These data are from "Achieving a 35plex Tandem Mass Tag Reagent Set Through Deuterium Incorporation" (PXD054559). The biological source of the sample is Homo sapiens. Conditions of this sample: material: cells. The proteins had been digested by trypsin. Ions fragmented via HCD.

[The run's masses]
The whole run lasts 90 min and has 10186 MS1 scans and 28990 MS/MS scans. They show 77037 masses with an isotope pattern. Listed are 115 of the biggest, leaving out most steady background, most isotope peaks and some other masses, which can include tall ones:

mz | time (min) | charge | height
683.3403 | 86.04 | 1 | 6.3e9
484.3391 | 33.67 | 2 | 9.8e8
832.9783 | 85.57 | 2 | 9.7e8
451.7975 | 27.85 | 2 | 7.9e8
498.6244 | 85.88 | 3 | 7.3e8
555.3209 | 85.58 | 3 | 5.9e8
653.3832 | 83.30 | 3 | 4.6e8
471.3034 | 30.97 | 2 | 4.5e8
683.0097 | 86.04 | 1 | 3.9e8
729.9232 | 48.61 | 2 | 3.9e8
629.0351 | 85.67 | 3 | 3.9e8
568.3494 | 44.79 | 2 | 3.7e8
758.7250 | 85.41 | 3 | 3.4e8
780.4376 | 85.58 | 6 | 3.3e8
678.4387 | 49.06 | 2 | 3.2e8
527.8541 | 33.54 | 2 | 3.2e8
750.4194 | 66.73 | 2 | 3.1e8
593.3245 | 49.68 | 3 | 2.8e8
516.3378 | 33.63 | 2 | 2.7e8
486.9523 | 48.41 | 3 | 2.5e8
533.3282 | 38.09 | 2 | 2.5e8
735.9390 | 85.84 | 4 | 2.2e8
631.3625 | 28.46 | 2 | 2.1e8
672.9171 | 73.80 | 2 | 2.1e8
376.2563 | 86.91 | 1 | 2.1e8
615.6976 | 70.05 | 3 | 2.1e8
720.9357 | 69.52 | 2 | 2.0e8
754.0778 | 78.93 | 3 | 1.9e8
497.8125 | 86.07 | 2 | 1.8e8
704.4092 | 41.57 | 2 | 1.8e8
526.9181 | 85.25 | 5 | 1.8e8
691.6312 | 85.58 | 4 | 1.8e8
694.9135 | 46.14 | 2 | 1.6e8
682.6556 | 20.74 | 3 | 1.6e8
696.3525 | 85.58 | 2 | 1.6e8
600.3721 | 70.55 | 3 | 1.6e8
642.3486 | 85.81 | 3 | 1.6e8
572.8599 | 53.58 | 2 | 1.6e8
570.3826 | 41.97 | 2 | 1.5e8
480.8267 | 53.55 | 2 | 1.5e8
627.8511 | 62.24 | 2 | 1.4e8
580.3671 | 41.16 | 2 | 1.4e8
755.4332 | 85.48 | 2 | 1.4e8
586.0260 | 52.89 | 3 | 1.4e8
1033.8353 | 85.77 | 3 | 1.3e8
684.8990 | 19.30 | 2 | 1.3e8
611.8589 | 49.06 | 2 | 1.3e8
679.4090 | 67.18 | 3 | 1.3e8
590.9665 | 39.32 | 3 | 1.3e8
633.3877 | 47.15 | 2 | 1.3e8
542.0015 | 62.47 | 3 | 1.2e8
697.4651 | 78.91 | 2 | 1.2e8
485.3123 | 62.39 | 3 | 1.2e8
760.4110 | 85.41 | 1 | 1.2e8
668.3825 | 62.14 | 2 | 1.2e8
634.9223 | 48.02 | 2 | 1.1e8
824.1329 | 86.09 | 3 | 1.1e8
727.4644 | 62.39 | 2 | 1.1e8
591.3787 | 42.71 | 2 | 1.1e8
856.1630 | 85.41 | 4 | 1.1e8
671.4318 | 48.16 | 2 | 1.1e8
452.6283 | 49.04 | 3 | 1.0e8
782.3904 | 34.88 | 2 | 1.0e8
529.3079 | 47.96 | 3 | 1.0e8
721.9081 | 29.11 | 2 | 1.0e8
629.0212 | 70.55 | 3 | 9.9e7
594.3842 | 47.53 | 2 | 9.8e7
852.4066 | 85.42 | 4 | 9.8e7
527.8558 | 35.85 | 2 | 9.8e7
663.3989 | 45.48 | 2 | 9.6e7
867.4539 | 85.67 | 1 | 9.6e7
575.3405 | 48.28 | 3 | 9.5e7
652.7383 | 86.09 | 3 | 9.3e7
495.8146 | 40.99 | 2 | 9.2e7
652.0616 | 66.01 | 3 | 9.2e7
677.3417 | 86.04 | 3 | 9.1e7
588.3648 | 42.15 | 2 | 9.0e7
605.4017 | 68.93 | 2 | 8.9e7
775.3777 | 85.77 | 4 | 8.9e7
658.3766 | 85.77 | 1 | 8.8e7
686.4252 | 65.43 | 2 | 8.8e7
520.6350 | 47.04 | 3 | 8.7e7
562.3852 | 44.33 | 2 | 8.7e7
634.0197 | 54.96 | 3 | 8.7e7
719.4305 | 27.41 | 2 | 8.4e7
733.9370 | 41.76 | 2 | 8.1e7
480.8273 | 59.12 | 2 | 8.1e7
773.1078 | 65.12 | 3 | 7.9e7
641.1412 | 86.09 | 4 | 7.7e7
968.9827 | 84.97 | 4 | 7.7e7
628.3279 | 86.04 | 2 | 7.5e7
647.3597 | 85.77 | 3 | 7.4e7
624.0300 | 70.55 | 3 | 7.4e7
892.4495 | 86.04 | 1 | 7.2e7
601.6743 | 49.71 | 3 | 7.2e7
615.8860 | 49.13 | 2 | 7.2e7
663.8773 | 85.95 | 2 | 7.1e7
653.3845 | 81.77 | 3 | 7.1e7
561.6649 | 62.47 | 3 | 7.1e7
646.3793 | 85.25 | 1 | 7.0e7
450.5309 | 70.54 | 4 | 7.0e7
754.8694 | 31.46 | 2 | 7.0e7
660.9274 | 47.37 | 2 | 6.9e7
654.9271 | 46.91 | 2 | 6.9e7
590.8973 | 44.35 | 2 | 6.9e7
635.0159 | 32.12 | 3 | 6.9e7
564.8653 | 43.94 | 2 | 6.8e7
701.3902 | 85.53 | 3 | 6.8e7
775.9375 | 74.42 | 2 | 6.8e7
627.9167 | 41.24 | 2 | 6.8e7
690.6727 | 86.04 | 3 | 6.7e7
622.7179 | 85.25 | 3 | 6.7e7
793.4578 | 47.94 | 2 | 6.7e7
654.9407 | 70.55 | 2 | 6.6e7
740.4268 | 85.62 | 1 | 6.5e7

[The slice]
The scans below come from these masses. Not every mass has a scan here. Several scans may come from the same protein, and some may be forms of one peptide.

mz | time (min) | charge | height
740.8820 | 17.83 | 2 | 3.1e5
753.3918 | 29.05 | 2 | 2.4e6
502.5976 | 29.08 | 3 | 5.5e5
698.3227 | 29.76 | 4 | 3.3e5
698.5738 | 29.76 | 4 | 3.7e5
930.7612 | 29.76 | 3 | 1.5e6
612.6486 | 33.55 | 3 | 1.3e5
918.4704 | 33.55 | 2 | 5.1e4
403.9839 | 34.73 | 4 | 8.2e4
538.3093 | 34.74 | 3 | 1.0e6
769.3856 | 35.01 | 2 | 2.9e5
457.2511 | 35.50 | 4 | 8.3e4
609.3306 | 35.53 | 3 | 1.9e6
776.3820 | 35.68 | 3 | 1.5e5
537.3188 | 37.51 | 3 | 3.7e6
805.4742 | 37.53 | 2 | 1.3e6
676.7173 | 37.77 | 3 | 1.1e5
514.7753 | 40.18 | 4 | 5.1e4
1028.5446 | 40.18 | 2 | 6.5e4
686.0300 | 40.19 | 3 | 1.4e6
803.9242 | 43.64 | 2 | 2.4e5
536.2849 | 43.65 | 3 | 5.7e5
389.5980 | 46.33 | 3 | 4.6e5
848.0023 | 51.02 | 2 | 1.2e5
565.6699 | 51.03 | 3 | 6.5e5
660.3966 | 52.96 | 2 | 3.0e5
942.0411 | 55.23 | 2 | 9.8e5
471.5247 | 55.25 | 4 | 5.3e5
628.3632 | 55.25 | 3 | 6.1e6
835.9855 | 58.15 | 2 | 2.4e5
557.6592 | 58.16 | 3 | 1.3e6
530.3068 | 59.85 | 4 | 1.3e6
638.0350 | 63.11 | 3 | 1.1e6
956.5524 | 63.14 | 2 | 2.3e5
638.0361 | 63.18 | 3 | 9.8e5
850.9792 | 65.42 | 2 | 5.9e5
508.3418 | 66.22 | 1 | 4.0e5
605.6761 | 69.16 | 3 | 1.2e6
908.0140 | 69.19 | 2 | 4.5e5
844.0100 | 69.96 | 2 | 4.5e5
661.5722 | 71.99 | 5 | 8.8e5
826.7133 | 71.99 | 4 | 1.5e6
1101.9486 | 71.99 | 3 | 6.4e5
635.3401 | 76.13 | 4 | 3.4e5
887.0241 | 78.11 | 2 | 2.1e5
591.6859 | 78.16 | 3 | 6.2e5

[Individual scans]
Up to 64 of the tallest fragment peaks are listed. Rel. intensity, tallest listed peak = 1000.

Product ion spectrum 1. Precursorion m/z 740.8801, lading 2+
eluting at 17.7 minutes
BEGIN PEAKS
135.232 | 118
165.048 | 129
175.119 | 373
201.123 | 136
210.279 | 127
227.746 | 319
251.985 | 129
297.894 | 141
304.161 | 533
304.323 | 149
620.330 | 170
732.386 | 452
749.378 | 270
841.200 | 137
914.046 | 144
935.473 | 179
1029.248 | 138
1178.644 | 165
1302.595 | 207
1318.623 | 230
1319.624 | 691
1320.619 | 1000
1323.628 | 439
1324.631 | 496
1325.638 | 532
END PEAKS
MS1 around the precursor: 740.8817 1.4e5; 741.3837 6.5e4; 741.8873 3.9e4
Best candidate: [TMTpro]-SGGNEVSIEER - strong
Source protein: WD repeat-containing protein 43 (WDR43, Q15061)
Assignments:
  175.119 y1
  304.161 y2
  620.330 b4
  732.386 y6
  749.378 b5
  935.473 b7

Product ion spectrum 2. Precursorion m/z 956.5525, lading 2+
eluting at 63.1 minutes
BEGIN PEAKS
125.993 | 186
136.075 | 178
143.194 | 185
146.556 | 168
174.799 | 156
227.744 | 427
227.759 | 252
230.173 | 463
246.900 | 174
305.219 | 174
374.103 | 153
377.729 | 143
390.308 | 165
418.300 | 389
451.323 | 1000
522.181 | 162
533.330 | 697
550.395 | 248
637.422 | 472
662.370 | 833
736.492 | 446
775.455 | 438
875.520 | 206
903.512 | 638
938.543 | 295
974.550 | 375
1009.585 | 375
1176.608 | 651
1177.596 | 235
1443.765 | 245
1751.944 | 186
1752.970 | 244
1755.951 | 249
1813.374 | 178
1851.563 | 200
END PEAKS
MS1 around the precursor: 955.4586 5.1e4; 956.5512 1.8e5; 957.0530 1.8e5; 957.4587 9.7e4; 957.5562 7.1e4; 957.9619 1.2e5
Best candidate: [TMTpro]-LDELQASDVSVK[TMTpro] - very strong
Source protein: Nucleoprotein TPR (TPR, P12270)
Assignments:
  390.308 a1
  418.300 b1
  451.323 y1
  533.330 b2
  550.395 y2
  637.422 y3
  662.370 b3
  736.492 y4
  775.455 b4
  875.520 a5
  903.512 b5
  938.543 y6
  974.550 b6
  1009.585 y7
  1176.608 b8
  1443.765 b11-H2O

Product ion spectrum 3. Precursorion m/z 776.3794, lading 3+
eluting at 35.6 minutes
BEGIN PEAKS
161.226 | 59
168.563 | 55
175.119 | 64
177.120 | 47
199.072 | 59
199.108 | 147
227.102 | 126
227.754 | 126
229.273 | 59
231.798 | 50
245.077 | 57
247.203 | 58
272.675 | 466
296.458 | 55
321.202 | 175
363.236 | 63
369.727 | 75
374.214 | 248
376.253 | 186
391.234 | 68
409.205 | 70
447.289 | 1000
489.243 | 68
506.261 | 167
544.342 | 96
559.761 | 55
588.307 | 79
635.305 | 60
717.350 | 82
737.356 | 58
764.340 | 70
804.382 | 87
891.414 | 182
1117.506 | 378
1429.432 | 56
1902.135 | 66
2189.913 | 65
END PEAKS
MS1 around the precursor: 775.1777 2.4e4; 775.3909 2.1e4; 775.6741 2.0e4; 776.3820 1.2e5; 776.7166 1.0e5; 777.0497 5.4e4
Best candidate: [TMTpro]-AAPPPVDEEPESSEVDAAGR - very strong
Source protein: Cytospin-B (SPECC1, Q5M775)
Assignments:
  175.119 y1
  199.108 internal EP-CO
  227.102 internal EP
  245.077 internal DE
  374.214 y4
  376.253 b1
  391.234 internal PPPV
  409.205 internal PPVD
  447.289 b2
  489.243 y5
  506.261 internal PPPVD
  544.342 b3
  588.307 y6
  635.305 internal PPPVDE
  717.350 y7
  804.382 y8
  891.414 y9
  1117.506 y11

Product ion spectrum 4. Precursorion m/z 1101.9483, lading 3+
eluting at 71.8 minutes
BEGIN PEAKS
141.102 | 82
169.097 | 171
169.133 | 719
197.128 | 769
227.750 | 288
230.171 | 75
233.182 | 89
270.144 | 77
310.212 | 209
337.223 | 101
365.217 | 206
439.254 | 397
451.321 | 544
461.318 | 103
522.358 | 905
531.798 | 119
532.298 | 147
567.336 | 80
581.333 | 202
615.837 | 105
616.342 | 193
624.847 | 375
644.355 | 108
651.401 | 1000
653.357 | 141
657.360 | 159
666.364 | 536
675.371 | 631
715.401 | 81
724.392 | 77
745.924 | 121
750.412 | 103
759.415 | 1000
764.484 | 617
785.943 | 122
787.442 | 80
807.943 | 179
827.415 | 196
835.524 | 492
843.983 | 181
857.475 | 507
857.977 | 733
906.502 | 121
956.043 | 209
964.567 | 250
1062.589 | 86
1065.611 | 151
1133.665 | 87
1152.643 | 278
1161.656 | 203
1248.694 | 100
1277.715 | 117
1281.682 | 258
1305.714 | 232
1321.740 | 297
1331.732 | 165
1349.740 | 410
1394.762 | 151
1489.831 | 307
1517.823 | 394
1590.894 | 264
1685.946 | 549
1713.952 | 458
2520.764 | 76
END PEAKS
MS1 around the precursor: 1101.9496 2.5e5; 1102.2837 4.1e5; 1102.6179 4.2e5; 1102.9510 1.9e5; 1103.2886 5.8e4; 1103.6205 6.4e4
Best candidate: [TMTpro]-RPSTSQTVSTPAPVPVIESTEAIEAK[TMTpro] - very strong
Source protein: Nucleoprotein TPR (TPR, P12270)
Assignments:
  141.102 internal PA-CO
  169.097 internal PA
  169.133 internal PV-CO
  197.128 internal PV
  270.144 internal TPA
  310.212 internal PVI
  365.217 b4-NH3²⁺
  439.254 internal PVIE
  451.321 y1
  461.318 b1
  522.358 y2
  531.798 b7²⁺
  532.298 b7²⁺ M+1
  581.333 b8²⁺
  615.837 b9-H2O²⁺
  616.342 b9-NH3²⁺
  624.847 b9²⁺
  651.401 y3
  666.364 b10-H2O²⁺
  675.371 b10²⁺
  750.412 b12-H2O²⁺
  759.415 b12²⁺
  764.484 y4
  787.442 y12-NH3²⁺
  807.943 b13²⁺
  835.524 y5
  857.475 b14²⁺
  857.977 b14²⁺ M+1
  964.567 y6
  1062.589 b7
  1065.611 y7
  1133.665 a8
  1152.643 y8
  1161.656 b8
  1248.694 b9
  1281.682 y9
  1321.740 a10
  1331.732 b10-H2O
  1349.740 b10
  1394.762 y10
  1489.831 a12
  1517.823 b12
  1590.894 y12
  1685.946 a14
  1713.952 b14

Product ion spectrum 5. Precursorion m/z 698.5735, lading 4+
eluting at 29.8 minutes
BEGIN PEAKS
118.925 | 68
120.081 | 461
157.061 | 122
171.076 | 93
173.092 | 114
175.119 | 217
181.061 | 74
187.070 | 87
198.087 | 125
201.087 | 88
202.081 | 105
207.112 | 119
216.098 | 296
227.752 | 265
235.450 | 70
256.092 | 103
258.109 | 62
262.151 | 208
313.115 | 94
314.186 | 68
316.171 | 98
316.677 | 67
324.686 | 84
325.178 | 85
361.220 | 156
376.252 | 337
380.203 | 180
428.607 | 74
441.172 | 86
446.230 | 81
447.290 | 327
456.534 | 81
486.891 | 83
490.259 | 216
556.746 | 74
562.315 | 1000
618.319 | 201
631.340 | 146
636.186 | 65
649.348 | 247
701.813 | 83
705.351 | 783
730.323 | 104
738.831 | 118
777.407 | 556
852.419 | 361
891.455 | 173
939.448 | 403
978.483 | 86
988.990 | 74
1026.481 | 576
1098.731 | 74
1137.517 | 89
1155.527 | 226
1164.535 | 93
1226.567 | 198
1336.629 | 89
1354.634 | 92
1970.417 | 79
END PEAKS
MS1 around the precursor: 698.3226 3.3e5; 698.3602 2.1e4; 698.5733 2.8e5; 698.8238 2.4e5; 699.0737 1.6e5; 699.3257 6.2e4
Best candidate: [TMTpro]-AADSQNSGEGNTGAAESSFSQEVSR picked at isotope +1 - strong
Source protein: Nucleoprotein TPR (TPR, P12270)
Assignments:
  120.081 imm F
  173.092 internal AE-CO
  175.119 y1
  187.070 internal AD
  198.087 internal SQ-H2O
  201.087 internal AE
  202.081 internal NS
  216.098 internal SQ
  258.109 internal QE
  262.151 y2
  361.220 y3
  376.252 b1
  447.290 b2
  490.259 y4
  562.315 b3
  618.319 y5
  631.340 b4-H2O
  649.348 b4
  705.351 y6
  777.407 b5
  852.419 y7
  891.455 b6
  939.448 y8
  978.483 b7
  1026.481 y9
  1137.517 y10-H2O
  1155.527 y10
  1164.535 b9
  1226.567 y11
  1336.629 y13-H2O
  1354.634 y13

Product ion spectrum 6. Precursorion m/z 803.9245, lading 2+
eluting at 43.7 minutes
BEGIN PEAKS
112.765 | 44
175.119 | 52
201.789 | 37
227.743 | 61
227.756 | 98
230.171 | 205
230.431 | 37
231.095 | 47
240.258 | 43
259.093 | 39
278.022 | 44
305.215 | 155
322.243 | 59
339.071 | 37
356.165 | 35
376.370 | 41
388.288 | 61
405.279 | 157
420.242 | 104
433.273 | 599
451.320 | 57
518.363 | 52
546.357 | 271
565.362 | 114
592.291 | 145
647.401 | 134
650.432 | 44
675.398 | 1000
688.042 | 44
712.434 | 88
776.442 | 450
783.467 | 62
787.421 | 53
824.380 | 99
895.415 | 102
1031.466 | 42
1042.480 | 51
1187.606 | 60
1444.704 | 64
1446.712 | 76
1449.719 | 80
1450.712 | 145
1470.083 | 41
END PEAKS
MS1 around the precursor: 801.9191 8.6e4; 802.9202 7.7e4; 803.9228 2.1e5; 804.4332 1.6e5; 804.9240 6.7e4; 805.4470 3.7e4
Best candidate: [TMTpro]-DGDMTAFNK[TMTpro] - very strong
Source protein: Eukaryotic translation initiation factor 4E transporter (EIF4ENIF1, Q9NRA8)
Assignments:
  305.215 whole tag
  420.242 b1
  451.320 y1
  565.362 y2
  592.291 b3
  712.434 y3
  783.467 y4
  824.380 b5
  895.415 b6
  1042.480 b7
  1187.606 y8

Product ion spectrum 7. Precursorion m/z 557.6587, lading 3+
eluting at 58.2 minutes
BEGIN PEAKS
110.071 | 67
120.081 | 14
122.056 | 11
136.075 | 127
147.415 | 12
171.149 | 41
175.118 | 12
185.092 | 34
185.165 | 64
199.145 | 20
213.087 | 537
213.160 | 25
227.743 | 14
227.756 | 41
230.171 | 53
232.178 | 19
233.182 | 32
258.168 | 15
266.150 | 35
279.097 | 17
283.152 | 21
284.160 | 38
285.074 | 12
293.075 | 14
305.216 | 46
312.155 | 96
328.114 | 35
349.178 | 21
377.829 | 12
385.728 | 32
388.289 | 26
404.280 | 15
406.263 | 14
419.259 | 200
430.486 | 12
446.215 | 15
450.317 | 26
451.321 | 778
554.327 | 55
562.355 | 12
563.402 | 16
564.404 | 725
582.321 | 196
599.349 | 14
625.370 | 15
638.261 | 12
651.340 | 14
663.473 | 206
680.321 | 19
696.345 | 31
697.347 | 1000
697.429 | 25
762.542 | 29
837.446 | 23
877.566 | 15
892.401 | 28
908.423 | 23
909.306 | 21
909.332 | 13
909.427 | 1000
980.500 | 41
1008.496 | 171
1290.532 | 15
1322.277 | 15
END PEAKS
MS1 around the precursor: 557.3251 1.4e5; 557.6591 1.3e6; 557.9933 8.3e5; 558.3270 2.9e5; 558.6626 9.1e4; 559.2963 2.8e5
Best candidate: [TMTpro]-NYDPDVVLK[TMTpro] - very strong
Source protein: Tubulin--tyrosine ligase-like protein 12 (TTLL12, Q14166)
Assignments:
  136.075 imm Y
  171.149 internal VV-CO
  185.092 internal DP-CO
  185.165 internal VL-CO
  199.145 internal VV
  213.087 internal DP
  213.160 internal VL
  279.097 internal YD
  305.216 whole tag
  312.155 internal PDV
  328.114 internal DPD
  419.259 b1
  451.321 y1
  554.327 a2
  564.404 y2
  582.321 b2
  663.473 y3
  680.321 b3-NH3
  697.347 b3
  762.542 y4
  877.566 y5
  892.401 b5-NH3
  909.427 b5
  980.500 a6
  1008.496 b6

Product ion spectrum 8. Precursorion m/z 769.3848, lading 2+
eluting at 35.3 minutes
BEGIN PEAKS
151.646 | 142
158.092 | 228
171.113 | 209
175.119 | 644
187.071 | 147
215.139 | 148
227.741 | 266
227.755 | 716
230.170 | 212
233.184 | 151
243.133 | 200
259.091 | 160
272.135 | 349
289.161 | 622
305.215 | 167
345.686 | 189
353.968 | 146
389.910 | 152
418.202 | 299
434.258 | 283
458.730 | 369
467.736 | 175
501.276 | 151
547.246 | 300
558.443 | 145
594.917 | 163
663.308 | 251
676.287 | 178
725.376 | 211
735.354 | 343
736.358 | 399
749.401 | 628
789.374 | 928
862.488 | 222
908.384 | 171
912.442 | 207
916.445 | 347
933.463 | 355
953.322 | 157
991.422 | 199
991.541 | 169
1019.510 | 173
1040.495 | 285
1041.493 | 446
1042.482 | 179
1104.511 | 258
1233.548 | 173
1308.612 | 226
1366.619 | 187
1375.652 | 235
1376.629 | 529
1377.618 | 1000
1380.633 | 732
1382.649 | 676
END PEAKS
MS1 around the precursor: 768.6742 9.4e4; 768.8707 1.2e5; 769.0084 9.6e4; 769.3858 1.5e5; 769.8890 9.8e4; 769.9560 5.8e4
Best candidate: [TMTpro]-ELSDLEEENR - very strong
Source protein: Cytospin-B (SPECC1, Q5M775)
Assignments:
  158.092 y1-NH3
  175.119 y1
  272.135 y2-NH3
  289.161 y2
  305.215 whole tag
  418.202 y3
  434.258 b1
  547.246 y4
  676.287 y5
  749.401 b4
  789.374 y6
  862.488 b5
  991.422 y8
  991.541 b6
  1104.511 y9

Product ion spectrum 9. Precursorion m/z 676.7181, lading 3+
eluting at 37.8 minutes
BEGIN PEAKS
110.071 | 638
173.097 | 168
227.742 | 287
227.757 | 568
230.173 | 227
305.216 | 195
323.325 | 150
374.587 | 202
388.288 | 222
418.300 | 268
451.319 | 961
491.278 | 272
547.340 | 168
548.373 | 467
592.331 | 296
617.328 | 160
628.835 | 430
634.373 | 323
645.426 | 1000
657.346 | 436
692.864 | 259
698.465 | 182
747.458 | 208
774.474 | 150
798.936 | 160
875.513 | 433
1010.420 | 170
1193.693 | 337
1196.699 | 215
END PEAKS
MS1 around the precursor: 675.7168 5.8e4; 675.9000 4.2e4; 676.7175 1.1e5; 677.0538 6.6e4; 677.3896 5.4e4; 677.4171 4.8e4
Best candidate: [TMTpro]-ELSLQQHDGAPPK[TMTpro] - very strong
Source protein: Tetratricopeptide repeat protein 28 (TTC28, Q96AY4)
Assignments:
  110.071 imm H
  305.216 whole tag
  451.319 y1
  547.340 b2
  548.373 y2
  634.373 b3
  645.426 y3
  747.458 b4
  875.513 b5

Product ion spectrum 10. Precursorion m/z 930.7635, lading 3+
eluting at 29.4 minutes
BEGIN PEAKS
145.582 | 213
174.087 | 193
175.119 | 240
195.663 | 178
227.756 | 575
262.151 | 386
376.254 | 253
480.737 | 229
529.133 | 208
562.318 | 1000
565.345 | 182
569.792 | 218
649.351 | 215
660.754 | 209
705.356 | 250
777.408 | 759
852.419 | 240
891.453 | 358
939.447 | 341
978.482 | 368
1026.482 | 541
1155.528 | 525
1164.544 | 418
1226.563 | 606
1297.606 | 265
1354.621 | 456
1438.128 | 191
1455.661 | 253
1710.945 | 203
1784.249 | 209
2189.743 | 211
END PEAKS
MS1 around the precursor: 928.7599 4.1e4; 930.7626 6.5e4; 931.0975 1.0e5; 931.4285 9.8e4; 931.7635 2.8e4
Best candidate: [TMTpro]-AADSQNSGEGNTGAAESSFSQEVSR - very strong
Source protein: Nucleoprotein TPR (TPR, P12270)
Assignments:
  175.119 y1
  262.151 y2
  376.254 b1
  562.318 b3
  649.351 b4
  705.356 y6
  777.408 b5
  852.419 y7
  891.453 b6
  939.447 y8
  978.482 b7
  1026.482 y9
  1155.528 y10
  1164.544 b9
  1226.563 y11
  1297.606 y12
  1354.621 y13
  1455.661 y14

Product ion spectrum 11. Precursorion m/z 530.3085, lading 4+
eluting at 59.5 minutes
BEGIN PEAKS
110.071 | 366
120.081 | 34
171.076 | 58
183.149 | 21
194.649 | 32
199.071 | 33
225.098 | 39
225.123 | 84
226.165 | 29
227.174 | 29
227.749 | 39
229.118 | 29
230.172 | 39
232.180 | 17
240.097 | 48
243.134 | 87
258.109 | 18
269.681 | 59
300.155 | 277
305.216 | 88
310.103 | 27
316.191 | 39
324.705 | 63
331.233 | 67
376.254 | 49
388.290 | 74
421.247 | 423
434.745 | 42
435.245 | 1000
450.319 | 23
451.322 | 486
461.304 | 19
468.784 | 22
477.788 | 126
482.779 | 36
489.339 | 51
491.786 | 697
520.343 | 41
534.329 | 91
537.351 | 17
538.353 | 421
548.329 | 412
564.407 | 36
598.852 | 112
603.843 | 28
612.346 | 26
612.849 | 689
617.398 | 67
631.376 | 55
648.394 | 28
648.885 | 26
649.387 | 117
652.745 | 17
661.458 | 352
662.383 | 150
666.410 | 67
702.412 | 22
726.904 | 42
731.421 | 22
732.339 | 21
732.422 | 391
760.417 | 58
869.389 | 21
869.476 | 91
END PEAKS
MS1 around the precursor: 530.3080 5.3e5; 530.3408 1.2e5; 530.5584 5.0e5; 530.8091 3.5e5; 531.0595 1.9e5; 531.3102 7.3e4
Best candidate: [TMTpro]-AIQDHLLEVEQSK[TMTpro] - very strong
Source protein: Nucleoprotein TPR (TPR, P12270)
Assignments:
  110.071 imm H
  225.123 internal LE-H2O
  226.165 y1²⁺
  227.174 internal LL
  229.118 internal EV
  240.097 internal EQ-H2O
  243.134 internal LE
  258.109 internal EQ
  269.681 y2²⁺
  305.216 whole tag
  324.705 y3-H2O²⁺
  376.254 b1
  435.245 b5²⁺
  451.322 y1
  482.779 b6-H2O²⁺
  489.339 b2
  491.786 b6²⁺
  520.343 y2-H2O
  538.353 y2
  548.329 b7²⁺
  603.843 b8-H2O²⁺
  612.849 b8²⁺
  617.398 b3
  648.394 y3-H2O
  649.387 y3-NH3
  662.383 b9²⁺
  666.410 y3
  726.904 b10²⁺
  732.422 b4
  869.476 b5

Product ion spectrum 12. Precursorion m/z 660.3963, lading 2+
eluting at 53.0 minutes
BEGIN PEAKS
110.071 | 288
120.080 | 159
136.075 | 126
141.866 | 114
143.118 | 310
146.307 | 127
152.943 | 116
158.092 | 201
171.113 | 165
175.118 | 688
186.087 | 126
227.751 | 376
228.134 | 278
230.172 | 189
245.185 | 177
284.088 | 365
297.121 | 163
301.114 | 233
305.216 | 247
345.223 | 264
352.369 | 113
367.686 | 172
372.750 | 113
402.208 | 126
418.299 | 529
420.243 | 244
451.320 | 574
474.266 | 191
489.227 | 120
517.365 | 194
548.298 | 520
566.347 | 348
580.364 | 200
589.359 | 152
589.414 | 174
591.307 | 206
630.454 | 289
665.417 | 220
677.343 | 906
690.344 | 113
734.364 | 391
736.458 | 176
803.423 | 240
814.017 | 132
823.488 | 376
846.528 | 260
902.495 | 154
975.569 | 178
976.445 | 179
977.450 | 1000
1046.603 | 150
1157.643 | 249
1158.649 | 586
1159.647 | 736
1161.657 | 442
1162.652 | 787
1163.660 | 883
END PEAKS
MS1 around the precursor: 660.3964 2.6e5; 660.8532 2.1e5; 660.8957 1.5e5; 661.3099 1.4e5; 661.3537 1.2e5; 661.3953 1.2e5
Best candidate: [TMTpro]-LVLSEEAVR - very strong
Source protein: Centrosomal protein of 72 kDa (CEP72, Q9P209)
Assignments:
  158.092 y1-NH3
  175.118 y1
  305.216 whole tag
  345.223 y3
  418.299 b1
  474.266 y4
  517.365 b2
  630.454 b3
  690.344 y6
  803.423 y7
  846.528 b5
  902.495 y8
  975.569 b6
  1046.603 b7

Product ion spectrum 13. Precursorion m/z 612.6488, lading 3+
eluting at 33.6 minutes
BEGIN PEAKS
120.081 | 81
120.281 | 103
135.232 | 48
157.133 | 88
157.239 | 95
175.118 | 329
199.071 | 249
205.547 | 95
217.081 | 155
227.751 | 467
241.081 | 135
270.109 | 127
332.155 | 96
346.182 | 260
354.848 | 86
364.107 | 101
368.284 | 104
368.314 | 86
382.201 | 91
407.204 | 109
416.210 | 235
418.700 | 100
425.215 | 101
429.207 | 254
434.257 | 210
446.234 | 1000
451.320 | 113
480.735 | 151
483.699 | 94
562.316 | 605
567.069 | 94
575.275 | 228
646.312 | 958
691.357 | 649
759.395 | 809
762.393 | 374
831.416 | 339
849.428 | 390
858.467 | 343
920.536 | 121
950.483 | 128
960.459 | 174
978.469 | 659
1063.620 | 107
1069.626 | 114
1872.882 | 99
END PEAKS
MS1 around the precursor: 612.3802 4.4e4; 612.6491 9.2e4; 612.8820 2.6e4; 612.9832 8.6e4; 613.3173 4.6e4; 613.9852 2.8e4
Best candidate: [TMTpro]-EQEASEVLAEPSSR - very strong
Source protein: Pleckstrin homology-like domain family B member 3 (PHLDB3, Q6NSJ2)
Assignments:
  175.118 y1
  199.071 internal SE-H2O
  217.081 internal SE
  332.155 y3-NH3
  429.207 y4-NH3
  434.257 b1
  446.234 y4
  562.316 b2
  575.275 y5
  646.312 y6
  691.357 b3
  759.395 y7
  762.393 b4
  831.416 b5-H2O
  849.428 b5
  858.467 y8
  960.459 b6-H2O
  978.469 b6

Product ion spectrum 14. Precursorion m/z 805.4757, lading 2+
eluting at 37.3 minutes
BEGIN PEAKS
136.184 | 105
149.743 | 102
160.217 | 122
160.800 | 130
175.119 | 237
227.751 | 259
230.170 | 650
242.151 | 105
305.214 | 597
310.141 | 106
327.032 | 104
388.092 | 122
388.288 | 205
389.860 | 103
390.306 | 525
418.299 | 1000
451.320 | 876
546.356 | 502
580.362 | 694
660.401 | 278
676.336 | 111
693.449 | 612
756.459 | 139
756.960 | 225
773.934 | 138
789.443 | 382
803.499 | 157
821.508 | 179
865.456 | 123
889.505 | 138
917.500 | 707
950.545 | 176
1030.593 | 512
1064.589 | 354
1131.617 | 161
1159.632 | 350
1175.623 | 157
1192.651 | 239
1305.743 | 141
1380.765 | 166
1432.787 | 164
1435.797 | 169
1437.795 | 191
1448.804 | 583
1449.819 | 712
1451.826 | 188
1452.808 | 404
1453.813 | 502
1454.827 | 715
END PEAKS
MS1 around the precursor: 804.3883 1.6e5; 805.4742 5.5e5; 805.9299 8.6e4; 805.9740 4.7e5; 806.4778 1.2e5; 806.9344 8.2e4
Best candidate: [TMTpro]-IQNEQLEK[TMTpro] - very strong
Source protein: Nucleoprotein TPR (TPR, P12270)
Assignments:
  242.151 internal QL
  305.214 whole tag
  390.306 a1
  418.299 b1
  451.320 y1
  546.356 b2
  580.362 y2
  660.401 b3
  693.449 y3
  789.443 b4
  803.499 y4-H2O
  821.508 y4
  889.505 a5
  917.500 b5
  950.545 y5
  1030.593 b6
  1064.589 y6
  1159.632 b7
  1175.623 y7-NH3
  1192.651 y7

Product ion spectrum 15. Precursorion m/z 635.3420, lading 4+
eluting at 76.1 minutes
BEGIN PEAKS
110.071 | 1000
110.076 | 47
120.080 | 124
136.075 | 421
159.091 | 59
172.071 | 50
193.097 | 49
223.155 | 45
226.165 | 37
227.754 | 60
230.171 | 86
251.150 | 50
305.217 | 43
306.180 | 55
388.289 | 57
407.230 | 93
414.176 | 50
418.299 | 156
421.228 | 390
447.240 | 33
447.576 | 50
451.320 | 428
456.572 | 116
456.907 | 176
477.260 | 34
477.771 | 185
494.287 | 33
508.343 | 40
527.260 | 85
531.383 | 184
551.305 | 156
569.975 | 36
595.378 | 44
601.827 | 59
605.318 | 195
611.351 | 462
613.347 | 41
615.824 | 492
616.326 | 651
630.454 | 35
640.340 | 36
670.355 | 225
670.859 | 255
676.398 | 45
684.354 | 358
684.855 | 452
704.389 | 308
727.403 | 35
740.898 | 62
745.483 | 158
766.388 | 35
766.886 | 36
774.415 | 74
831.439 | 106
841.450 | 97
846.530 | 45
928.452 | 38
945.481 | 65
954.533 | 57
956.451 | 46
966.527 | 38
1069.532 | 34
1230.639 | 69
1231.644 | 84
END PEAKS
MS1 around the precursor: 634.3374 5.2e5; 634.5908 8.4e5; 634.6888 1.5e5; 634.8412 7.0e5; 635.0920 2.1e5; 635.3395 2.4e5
Best candidate: [TMTpro]-DGQVHLFEHILNGYC[Carbamidomethyl]K[TMTpro] - very strong
Source protein: WD repeat-containing protein 43 (WDR43, Q15061)
Assignments:
  110.071 imm H
  120.080 imm F
  136.075 imm Y
  172.071 internal NG
  223.155 internal HL-CO
  226.165 y1²⁺
  251.150 internal HL
  305.217 whole tag
  306.180 y2²⁺
  414.176 internal FEH
  421.228 b5²⁺
  451.320 y1
  456.572 b9³⁺
  456.907 b9³⁺ M+1
  477.260 b2
  477.771 b6²⁺
  527.260 internal HLFE
  551.305 b7²⁺
  569.975 b12³⁺
  605.318 b3
  611.351 y2
  615.824 b8²⁺
  616.326 b8²⁺ M+1
  676.398 a4
  684.354 b9²⁺
  684.855 b9²⁺ M+1
  704.389 b4
  740.898 b10²⁺
  774.415 y3
  831.439 y4
  841.450 b5
  928.452 y5-NH3
  945.481 y5
  954.533 b6
  1230.639 b8
  1231.644 b8 M+1

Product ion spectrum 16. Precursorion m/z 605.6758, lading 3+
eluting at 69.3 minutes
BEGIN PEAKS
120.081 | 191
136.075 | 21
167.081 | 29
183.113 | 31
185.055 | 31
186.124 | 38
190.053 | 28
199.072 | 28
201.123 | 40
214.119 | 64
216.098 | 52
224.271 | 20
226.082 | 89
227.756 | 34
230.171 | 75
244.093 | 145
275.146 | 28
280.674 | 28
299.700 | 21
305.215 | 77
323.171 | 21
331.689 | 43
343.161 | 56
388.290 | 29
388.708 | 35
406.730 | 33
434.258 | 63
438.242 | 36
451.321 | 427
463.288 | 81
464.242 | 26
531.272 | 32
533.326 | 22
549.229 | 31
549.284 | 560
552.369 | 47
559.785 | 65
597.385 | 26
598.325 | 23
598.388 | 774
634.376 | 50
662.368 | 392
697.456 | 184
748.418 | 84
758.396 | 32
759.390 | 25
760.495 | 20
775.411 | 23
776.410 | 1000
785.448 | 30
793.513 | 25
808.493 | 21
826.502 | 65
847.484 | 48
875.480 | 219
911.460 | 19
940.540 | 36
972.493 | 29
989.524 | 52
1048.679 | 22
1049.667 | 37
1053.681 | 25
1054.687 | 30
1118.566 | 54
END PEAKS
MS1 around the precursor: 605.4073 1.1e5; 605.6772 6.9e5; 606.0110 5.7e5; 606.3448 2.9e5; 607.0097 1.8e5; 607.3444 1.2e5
Best candidate: [TMTpro]-EDLNVNEVFK[TMTpro] - very strong
Source protein: Ras-related protein Rab-23 (RAB23, Q9ULC3)
Assignments:
  120.081 imm F
  186.124 internal NV-CO
  214.119 internal NV
  216.098 internal NE-CO
  226.082 internal NE-H2O
  244.093 internal NE
  299.700 y2²⁺
  305.215 whole tag
  343.161 internal DLN
  434.258 b1
  451.321 y1
  531.272 b2-H2O
  549.284 b2
  598.388 y2
  634.376 a3
  662.368 b3
  697.456 y3
  748.418 a4
  758.396 b4-H2O
  759.390 b4-NH3
  776.410 b4
  808.493 y4-H2O
  826.502 y4
  847.484 a5
  875.480 b5
  940.540 y5
  972.493 b6-NH3
  989.524 b6
  1118.566 b7

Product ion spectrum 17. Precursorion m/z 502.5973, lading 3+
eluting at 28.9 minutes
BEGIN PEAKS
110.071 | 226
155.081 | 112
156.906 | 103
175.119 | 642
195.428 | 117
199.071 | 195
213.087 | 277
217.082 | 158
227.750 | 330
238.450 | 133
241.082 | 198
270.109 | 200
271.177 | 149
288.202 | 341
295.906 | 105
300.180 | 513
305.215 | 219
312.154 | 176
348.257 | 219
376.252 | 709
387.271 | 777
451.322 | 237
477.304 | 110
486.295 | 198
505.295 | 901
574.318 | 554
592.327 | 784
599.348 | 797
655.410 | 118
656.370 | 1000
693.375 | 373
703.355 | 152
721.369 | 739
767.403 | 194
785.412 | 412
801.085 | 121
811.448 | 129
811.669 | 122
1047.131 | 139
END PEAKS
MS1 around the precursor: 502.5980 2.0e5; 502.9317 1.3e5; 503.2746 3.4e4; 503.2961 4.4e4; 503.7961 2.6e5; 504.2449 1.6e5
Best candidate: [TMTpro]-AESEEGPDVLR - very strong
Source protein: Protein transport protein Sec23B (SEC23B, Q15437)
Assignments:
  155.081 internal GP
  175.119 y1
  199.071 internal ES-H2O
  213.087 internal PD
  217.082 internal ES
  270.109 internal GPD
  271.177 y2-NH3
  288.202 y2
  300.180 y5²⁺
  305.215 whole tag
  312.154 internal PDV
  348.257 a1
  376.252 b1
  387.271 y3
  477.304 a2
  505.295 b2
  574.318 b3-H2O
  592.327 b3
  599.348 y5
  656.370 y6
  693.375 a4
  703.355 b4-H2O
  721.369 b4
  767.403 y7-H2O
  785.412 y7

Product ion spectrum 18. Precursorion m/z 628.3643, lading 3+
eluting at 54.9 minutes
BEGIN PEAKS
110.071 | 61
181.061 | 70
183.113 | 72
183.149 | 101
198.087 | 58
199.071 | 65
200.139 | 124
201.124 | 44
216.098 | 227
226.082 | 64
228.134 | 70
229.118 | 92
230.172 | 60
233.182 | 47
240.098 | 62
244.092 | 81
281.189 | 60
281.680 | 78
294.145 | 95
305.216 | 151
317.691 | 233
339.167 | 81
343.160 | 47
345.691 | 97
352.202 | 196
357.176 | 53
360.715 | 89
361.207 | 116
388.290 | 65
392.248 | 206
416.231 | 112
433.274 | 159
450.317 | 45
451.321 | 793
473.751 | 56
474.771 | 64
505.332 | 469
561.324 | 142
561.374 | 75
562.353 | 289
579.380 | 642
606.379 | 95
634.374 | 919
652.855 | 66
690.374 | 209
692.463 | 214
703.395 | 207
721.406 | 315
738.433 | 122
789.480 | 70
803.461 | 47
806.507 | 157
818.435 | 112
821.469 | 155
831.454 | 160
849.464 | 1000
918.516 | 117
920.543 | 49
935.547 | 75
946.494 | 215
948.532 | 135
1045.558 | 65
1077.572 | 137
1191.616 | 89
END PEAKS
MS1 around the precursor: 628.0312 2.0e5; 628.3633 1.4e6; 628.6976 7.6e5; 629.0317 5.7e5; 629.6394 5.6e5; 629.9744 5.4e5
Best candidate: [TMTpro]-SLESQVENLQK[TMTpro] - very strong
Source protein: Nucleoprotein TPR (TPR, P12270)
Assignments:
  198.087 internal SQ-H2O
  200.139 internal QV-CO
  201.124 internal VE-CO
  216.098 internal SQ
  226.082 internal EN-H2O
  228.134 internal QV
  229.118 internal VE
  244.092 internal EN
  281.680 y2-NH3²⁺
  305.216 whole tag
  339.167 internal QVE-H2O
  343.160 internal VEN
  357.176 internal QVE
  392.248 b1
  451.321 y1
  505.332 b2
  562.353 y2-NH3
  579.380 y2
  606.379 a3
  634.374 b3
  692.463 y3
  703.395 b4-H2O
  721.406 b4
  789.480 y4-NH3
  806.507 y4
  821.469 a5
  831.454 b5-H2O
  849.464 b5
  918.516 y5-NH3
  920.543 a6
  935.547 y5
  948.532 b6
  1077.572 b7
  1191.616 b8

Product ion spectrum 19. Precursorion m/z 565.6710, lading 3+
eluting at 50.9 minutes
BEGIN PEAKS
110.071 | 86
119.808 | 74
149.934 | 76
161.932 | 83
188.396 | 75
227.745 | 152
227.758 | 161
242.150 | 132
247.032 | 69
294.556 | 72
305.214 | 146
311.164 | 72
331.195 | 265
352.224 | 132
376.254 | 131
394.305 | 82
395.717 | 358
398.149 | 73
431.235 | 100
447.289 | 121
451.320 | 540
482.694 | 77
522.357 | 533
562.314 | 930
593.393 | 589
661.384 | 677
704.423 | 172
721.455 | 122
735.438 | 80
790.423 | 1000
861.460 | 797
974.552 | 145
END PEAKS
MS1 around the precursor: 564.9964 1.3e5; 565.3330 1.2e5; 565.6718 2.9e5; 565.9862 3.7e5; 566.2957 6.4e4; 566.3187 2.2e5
Best candidate: [TMTpro]-AADVEALQAAK[TMTpro] - very strong
Source protein: Nucleoprotein TPR (TPR, P12270)
Assignments:
  242.150 internal LQ
  305.214 whole tag
  376.254 b1
  447.289 b2
  451.320 y1
  522.357 y2
  562.314 b3
  593.393 y3
  661.384 b4
  704.423 y4-NH3
  721.455 y4
  790.423 b5
  861.460 b6
  974.552 b7

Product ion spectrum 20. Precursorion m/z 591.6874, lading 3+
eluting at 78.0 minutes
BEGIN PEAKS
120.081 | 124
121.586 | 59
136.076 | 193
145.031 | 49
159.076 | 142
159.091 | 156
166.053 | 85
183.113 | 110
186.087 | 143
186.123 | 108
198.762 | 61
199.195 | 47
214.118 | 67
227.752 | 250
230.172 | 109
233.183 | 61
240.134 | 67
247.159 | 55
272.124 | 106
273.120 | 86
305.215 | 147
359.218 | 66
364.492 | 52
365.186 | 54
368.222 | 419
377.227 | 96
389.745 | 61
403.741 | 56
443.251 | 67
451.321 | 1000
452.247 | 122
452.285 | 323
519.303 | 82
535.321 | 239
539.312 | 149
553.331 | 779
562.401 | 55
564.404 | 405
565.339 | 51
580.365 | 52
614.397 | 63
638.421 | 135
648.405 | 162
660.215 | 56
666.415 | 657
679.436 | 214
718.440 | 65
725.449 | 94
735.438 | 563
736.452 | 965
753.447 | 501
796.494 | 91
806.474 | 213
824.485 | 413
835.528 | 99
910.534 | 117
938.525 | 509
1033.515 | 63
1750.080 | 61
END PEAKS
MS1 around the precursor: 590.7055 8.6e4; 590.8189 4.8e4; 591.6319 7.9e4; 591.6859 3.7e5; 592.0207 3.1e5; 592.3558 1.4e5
Best candidate: [TMTpro]-FTLSANVGDLK[TMTpro] - very strong
Source protein: Vacuolar protein sorting-associated protein 16 homolog (VPS16, Q9H269)
Assignments:
  120.081 imm F
  159.076 internal SA
  186.087 internal AN
  186.123 internal NV-CO
  214.118 internal NV
  272.124 internal VGD
  273.120 internal SAN
  305.215 whole tag
  451.321 y1
  452.285 b1
  535.321 b2-H2O
  553.331 b2
  564.404 y2
  638.421 a3
  648.405 b3-H2O
  666.415 b3
  679.436 y3
  718.440 y4-H2O
  725.449 a4
  735.438 b4-H2O
  736.452 y4
  753.447 b4
  796.494 a5
  806.474 b5-H2O
  824.485 b5
  835.528 y5
  910.534 a6
  938.525 b6

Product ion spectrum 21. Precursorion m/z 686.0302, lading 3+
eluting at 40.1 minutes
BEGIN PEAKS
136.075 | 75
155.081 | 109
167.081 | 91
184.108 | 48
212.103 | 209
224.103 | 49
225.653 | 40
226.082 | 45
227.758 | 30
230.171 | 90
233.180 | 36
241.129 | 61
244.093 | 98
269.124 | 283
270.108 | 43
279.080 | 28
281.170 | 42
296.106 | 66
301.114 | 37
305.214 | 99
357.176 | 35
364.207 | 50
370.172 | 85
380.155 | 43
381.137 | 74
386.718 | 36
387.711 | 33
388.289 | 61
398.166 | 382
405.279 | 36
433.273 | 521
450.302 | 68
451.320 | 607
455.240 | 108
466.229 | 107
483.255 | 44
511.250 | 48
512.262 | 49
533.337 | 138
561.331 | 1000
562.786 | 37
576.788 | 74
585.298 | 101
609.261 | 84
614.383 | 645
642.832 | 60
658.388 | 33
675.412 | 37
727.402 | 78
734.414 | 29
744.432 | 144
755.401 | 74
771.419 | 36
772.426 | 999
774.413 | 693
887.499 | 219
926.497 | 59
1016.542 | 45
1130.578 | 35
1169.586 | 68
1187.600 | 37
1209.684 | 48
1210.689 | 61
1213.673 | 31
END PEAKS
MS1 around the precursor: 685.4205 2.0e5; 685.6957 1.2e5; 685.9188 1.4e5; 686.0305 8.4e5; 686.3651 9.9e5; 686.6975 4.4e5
Best candidate: [TMTpro]-QQPNPGNELC[Carbamidomethyl]YK[TMTpro] - very strong
Source protein: Tubulin--tyrosine ligase-like protein 12 (TTLL12, Q14166)
Assignments:
  136.075 imm Y
  155.081 internal PG
  184.108 internal PN-CO
  212.103 internal PN
  226.082 internal NE-H2O
  244.093 internal NE
  269.124 internal NPG
  301.114 internal GNE
  305.214 whole tag
  357.176 internal NEL
  387.711 y3²⁺
  398.166 internal PGNE
  405.279 a1
  433.273 b1
  451.320 y1
  511.250 internal PGNEL
  533.337 a2
  561.331 b2
  585.298 y7-H2O²⁺
  609.261 internal PNPGNE
  614.383 y2
  642.832 y8²⁺
  658.388 b3
  744.432 a4
  755.401 b4-NH3
  772.426 b4
  774.413 y3
  887.499 y4
  926.497 b6
  1016.542 y5
  1130.578 y6
  1169.586 b8
  1187.600 y7

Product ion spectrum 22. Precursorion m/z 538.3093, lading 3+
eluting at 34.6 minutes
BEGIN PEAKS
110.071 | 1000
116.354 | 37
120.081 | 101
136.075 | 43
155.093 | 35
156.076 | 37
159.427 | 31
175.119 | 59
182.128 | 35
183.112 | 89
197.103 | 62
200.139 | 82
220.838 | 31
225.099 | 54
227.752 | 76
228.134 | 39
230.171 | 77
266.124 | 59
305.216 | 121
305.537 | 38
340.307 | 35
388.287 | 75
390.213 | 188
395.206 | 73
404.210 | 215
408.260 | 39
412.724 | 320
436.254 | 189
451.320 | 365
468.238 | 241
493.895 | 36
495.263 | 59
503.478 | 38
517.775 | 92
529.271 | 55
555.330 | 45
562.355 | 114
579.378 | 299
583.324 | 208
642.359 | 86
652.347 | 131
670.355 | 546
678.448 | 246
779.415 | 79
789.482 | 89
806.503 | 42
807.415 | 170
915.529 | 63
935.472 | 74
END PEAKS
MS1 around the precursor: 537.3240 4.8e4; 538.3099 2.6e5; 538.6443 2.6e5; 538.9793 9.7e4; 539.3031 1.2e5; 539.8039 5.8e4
Best candidate: [TMTpro]-MFSHQVQK[TMTpro] - very strong
Source protein: TRPM8 channel-associated factor 1 (TCAF1, Q9Y4C2)
Assignments:
  110.071 imm H
  120.081 imm F
  197.103 internal SH-CO
  200.139 internal QV-CO
  225.099 internal SH
  228.134 internal QV
  266.124 internal HQ
  305.216 whole tag
  395.206 b4-H2O²⁺
  404.210 b4²⁺
  408.260 a1
  436.254 b1
  451.320 y1
  468.238 b5²⁺
  517.775 b6²⁺
  555.330 a2
  562.355 y2-NH3
  579.378 y2
  583.324 b2
  642.359 a3
  652.347 b3-H2O
  670.355 b3
  678.448 y3
  779.415 a4
  789.482 y4-NH3
  806.503 y4
  807.415 b4
  935.472 b5

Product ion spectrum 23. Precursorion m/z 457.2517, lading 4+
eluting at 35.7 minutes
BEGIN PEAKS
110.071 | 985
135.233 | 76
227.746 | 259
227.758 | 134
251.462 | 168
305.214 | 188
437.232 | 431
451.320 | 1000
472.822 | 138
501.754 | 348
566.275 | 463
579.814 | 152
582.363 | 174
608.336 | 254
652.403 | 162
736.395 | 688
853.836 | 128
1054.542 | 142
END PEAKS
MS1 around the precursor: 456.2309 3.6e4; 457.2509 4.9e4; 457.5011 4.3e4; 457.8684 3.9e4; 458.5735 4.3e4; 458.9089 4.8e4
Best candidate: [TMTpro]-TMAQHEELMK[TMTpro] - very strong
Source protein: Nucleoprotein TPR (TPR, P12270)
Assignments:
  110.071 imm H
  305.214 whole tag
  437.232 b5²⁺
  451.320 y1
  501.754 b6²⁺
  566.275 b7²⁺
  582.363 y2
  608.336 b3
  736.395 b4

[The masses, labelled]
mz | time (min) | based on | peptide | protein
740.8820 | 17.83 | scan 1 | [TMTpro]-SGGNEVSIEER | WDR43
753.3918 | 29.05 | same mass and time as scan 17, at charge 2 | [TMTpro]-AESEEGPDVLR | SEC23B
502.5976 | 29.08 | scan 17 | [TMTpro]-AESEEGPDVLR | SEC23B
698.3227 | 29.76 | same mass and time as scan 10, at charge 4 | [TMTpro]-AADSQNSGEGNTGAAESSFSQEVSR | TPR
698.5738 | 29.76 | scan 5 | [TMTpro]-AADSQNSGEGNTGAAESSFSQEVSR picked at isotope +1 | TPR
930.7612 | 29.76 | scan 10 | [TMTpro]-AADSQNSGEGNTGAAESSFSQEVSR | TPR
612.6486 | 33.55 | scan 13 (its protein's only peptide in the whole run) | [TMTpro]-EQEASEVLAEPSSR | PHLDB3 (rests on one peptide)
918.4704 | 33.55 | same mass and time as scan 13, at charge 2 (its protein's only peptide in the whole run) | [TMTpro]-EQEASEVLAEPSSR | PHLDB3 (rests on one peptide)
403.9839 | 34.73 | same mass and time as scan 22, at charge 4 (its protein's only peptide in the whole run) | [TMTpro]-MFSHQVQK[TMTpro] | TCAF1 (rests on one peptide)
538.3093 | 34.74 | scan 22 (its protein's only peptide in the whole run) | [TMTpro]-MFSHQVQK[TMTpro] | TCAF1 (rests on one peptide)
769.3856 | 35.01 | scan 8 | [TMTpro]-ELSDLEEENR | SPECC1
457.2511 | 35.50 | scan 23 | [TMTpro]-TMAQHEELMK[TMTpro] | TPR
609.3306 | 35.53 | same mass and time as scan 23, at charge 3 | [TMTpro]-TMAQHEELMK[TMTpro] | TPR
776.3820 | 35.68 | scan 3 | [TMTpro]-AAPPPVDEEPESSEVDAAGR | SPECC1
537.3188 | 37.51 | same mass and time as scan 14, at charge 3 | [TMTpro]-IQNEQLEK[TMTpro] | TPR
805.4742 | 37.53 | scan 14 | [TMTpro]-IQNEQLEK[TMTpro] | TPR
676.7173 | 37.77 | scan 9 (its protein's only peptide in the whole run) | [TMTpro]-ELSLQQHDGAPPK[TMTpro] | TTC28 (rests on one peptide)
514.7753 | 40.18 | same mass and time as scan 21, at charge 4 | [TMTpro]-QQPNPGNELC[Carbamidomethyl]YK[TMTpro] | TTLL12
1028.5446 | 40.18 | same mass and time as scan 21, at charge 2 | [TMTpro]-QQPNPGNELC[Carbamidomethyl]YK[TMTpro] | TTLL12
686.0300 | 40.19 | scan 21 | [TMTpro]-QQPNPGNELC[Carbamidomethyl]YK[TMTpro] | TTLL12
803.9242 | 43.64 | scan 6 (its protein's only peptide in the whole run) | [TMTpro]-DGDMTAFNK[TMTpro] | EIF4ENIF1 (rests on one peptide)
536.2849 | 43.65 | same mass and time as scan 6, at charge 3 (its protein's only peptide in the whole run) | [TMTpro]-DGDMTAFNK[TMTpro] | EIF4ENIF1 (rests on one peptide)
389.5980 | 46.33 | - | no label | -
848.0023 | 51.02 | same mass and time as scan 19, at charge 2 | [TMTpro]-AADVEALQAAK[TMTpro] | TPR
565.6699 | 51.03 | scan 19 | [TMTpro]-AADVEALQAAK[TMTpro] | TPR
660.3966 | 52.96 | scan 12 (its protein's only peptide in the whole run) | [TMTpro]-LVLSEEAVR | CEP72 (rests on one peptide)
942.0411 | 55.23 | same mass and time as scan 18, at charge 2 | [TMTpro]-SLESQVENLQK[TMTpro] | TPR
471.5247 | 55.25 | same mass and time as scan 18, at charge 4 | [TMTpro]-SLESQVENLQK[TMTpro] | TPR
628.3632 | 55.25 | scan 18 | [TMTpro]-SLESQVENLQK[TMTpro] | TPR
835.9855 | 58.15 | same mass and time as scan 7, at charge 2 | [TMTpro]-NYDPDVVLK[TMTpro] | TTLL12
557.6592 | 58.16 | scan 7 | [TMTpro]-NYDPDVVLK[TMTpro] | TTLL12
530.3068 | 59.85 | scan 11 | [TMTpro]-AIQDHLLEVEQSK[TMTpro] | TPR
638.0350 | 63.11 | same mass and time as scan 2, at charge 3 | [TMTpro]-LDELQASDVSVK[TMTpro] | TPR
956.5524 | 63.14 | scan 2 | [TMTpro]-LDELQASDVSVK[TMTpro] | TPR
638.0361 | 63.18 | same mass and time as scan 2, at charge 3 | [TMTpro]-LDELQASDVSVK[TMTpro] | TPR
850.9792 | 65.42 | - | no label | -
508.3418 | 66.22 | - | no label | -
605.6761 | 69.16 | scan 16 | [TMTpro]-EDLNVNEVFK[TMTpro] | RAB23
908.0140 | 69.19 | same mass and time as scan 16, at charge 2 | [TMTpro]-EDLNVNEVFK[TMTpro] | RAB23
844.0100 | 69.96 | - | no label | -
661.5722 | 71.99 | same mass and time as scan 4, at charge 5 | [TMTpro]-RPSTSQTVSTPAPVPVIESTEAIEAK[TMTpro] | TPR
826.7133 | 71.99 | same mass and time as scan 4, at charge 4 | [TMTpro]-RPSTSQTVSTPAPVPVIESTEAIEAK[TMTpro] | TPR
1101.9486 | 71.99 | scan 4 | [TMTpro]-RPSTSQTVSTPAPVPVIESTEAIEAK[TMTpro] | TPR
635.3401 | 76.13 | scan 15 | [TMTpro]-DGQVHLFEHILNGYC[Carbamidomethyl]K[TMTpro] | WDR43
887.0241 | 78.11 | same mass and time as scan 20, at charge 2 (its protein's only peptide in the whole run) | [TMTpro]-FTLSANVGDLK[TMTpro] | VPS16 (rests on one peptide)
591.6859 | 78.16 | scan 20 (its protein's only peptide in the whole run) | [TMTpro]-FTLSANVGDLK[TMTpro] | VPS16 (rests on one peptide)

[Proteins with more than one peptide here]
- Scans 1 and 15: 2 peptides of WD repeat-containing protein 43 (WDR43, Q15061). These scans cover residues 293-308 and 431-441 of its 677 residues.
- Scans 2, 4, 5, 10, 11, 14, 18, 19 and 23: 8 peptides of Nucleoprotein TPR (TPR, P12270). These scans cover residues 166-177, 323-335, 644-669, 692-699, 1090-1100, 1255-1264, 1492-1502 and 2031-2055 of its 2363 residues.
- Scans 3 and 8: 2 peptides of Cytospin-B (SPECC1, Q5M775). These scans cover residues 239-248 and 781-800 of its 1068 residues.
- Scans 7 and 21: 2 peptides of Tubulin--tyrosine ligase-like protein 12 (TTLL12, Q14166). These scans cover residues 89-100 and 516-524 of its 644 residues.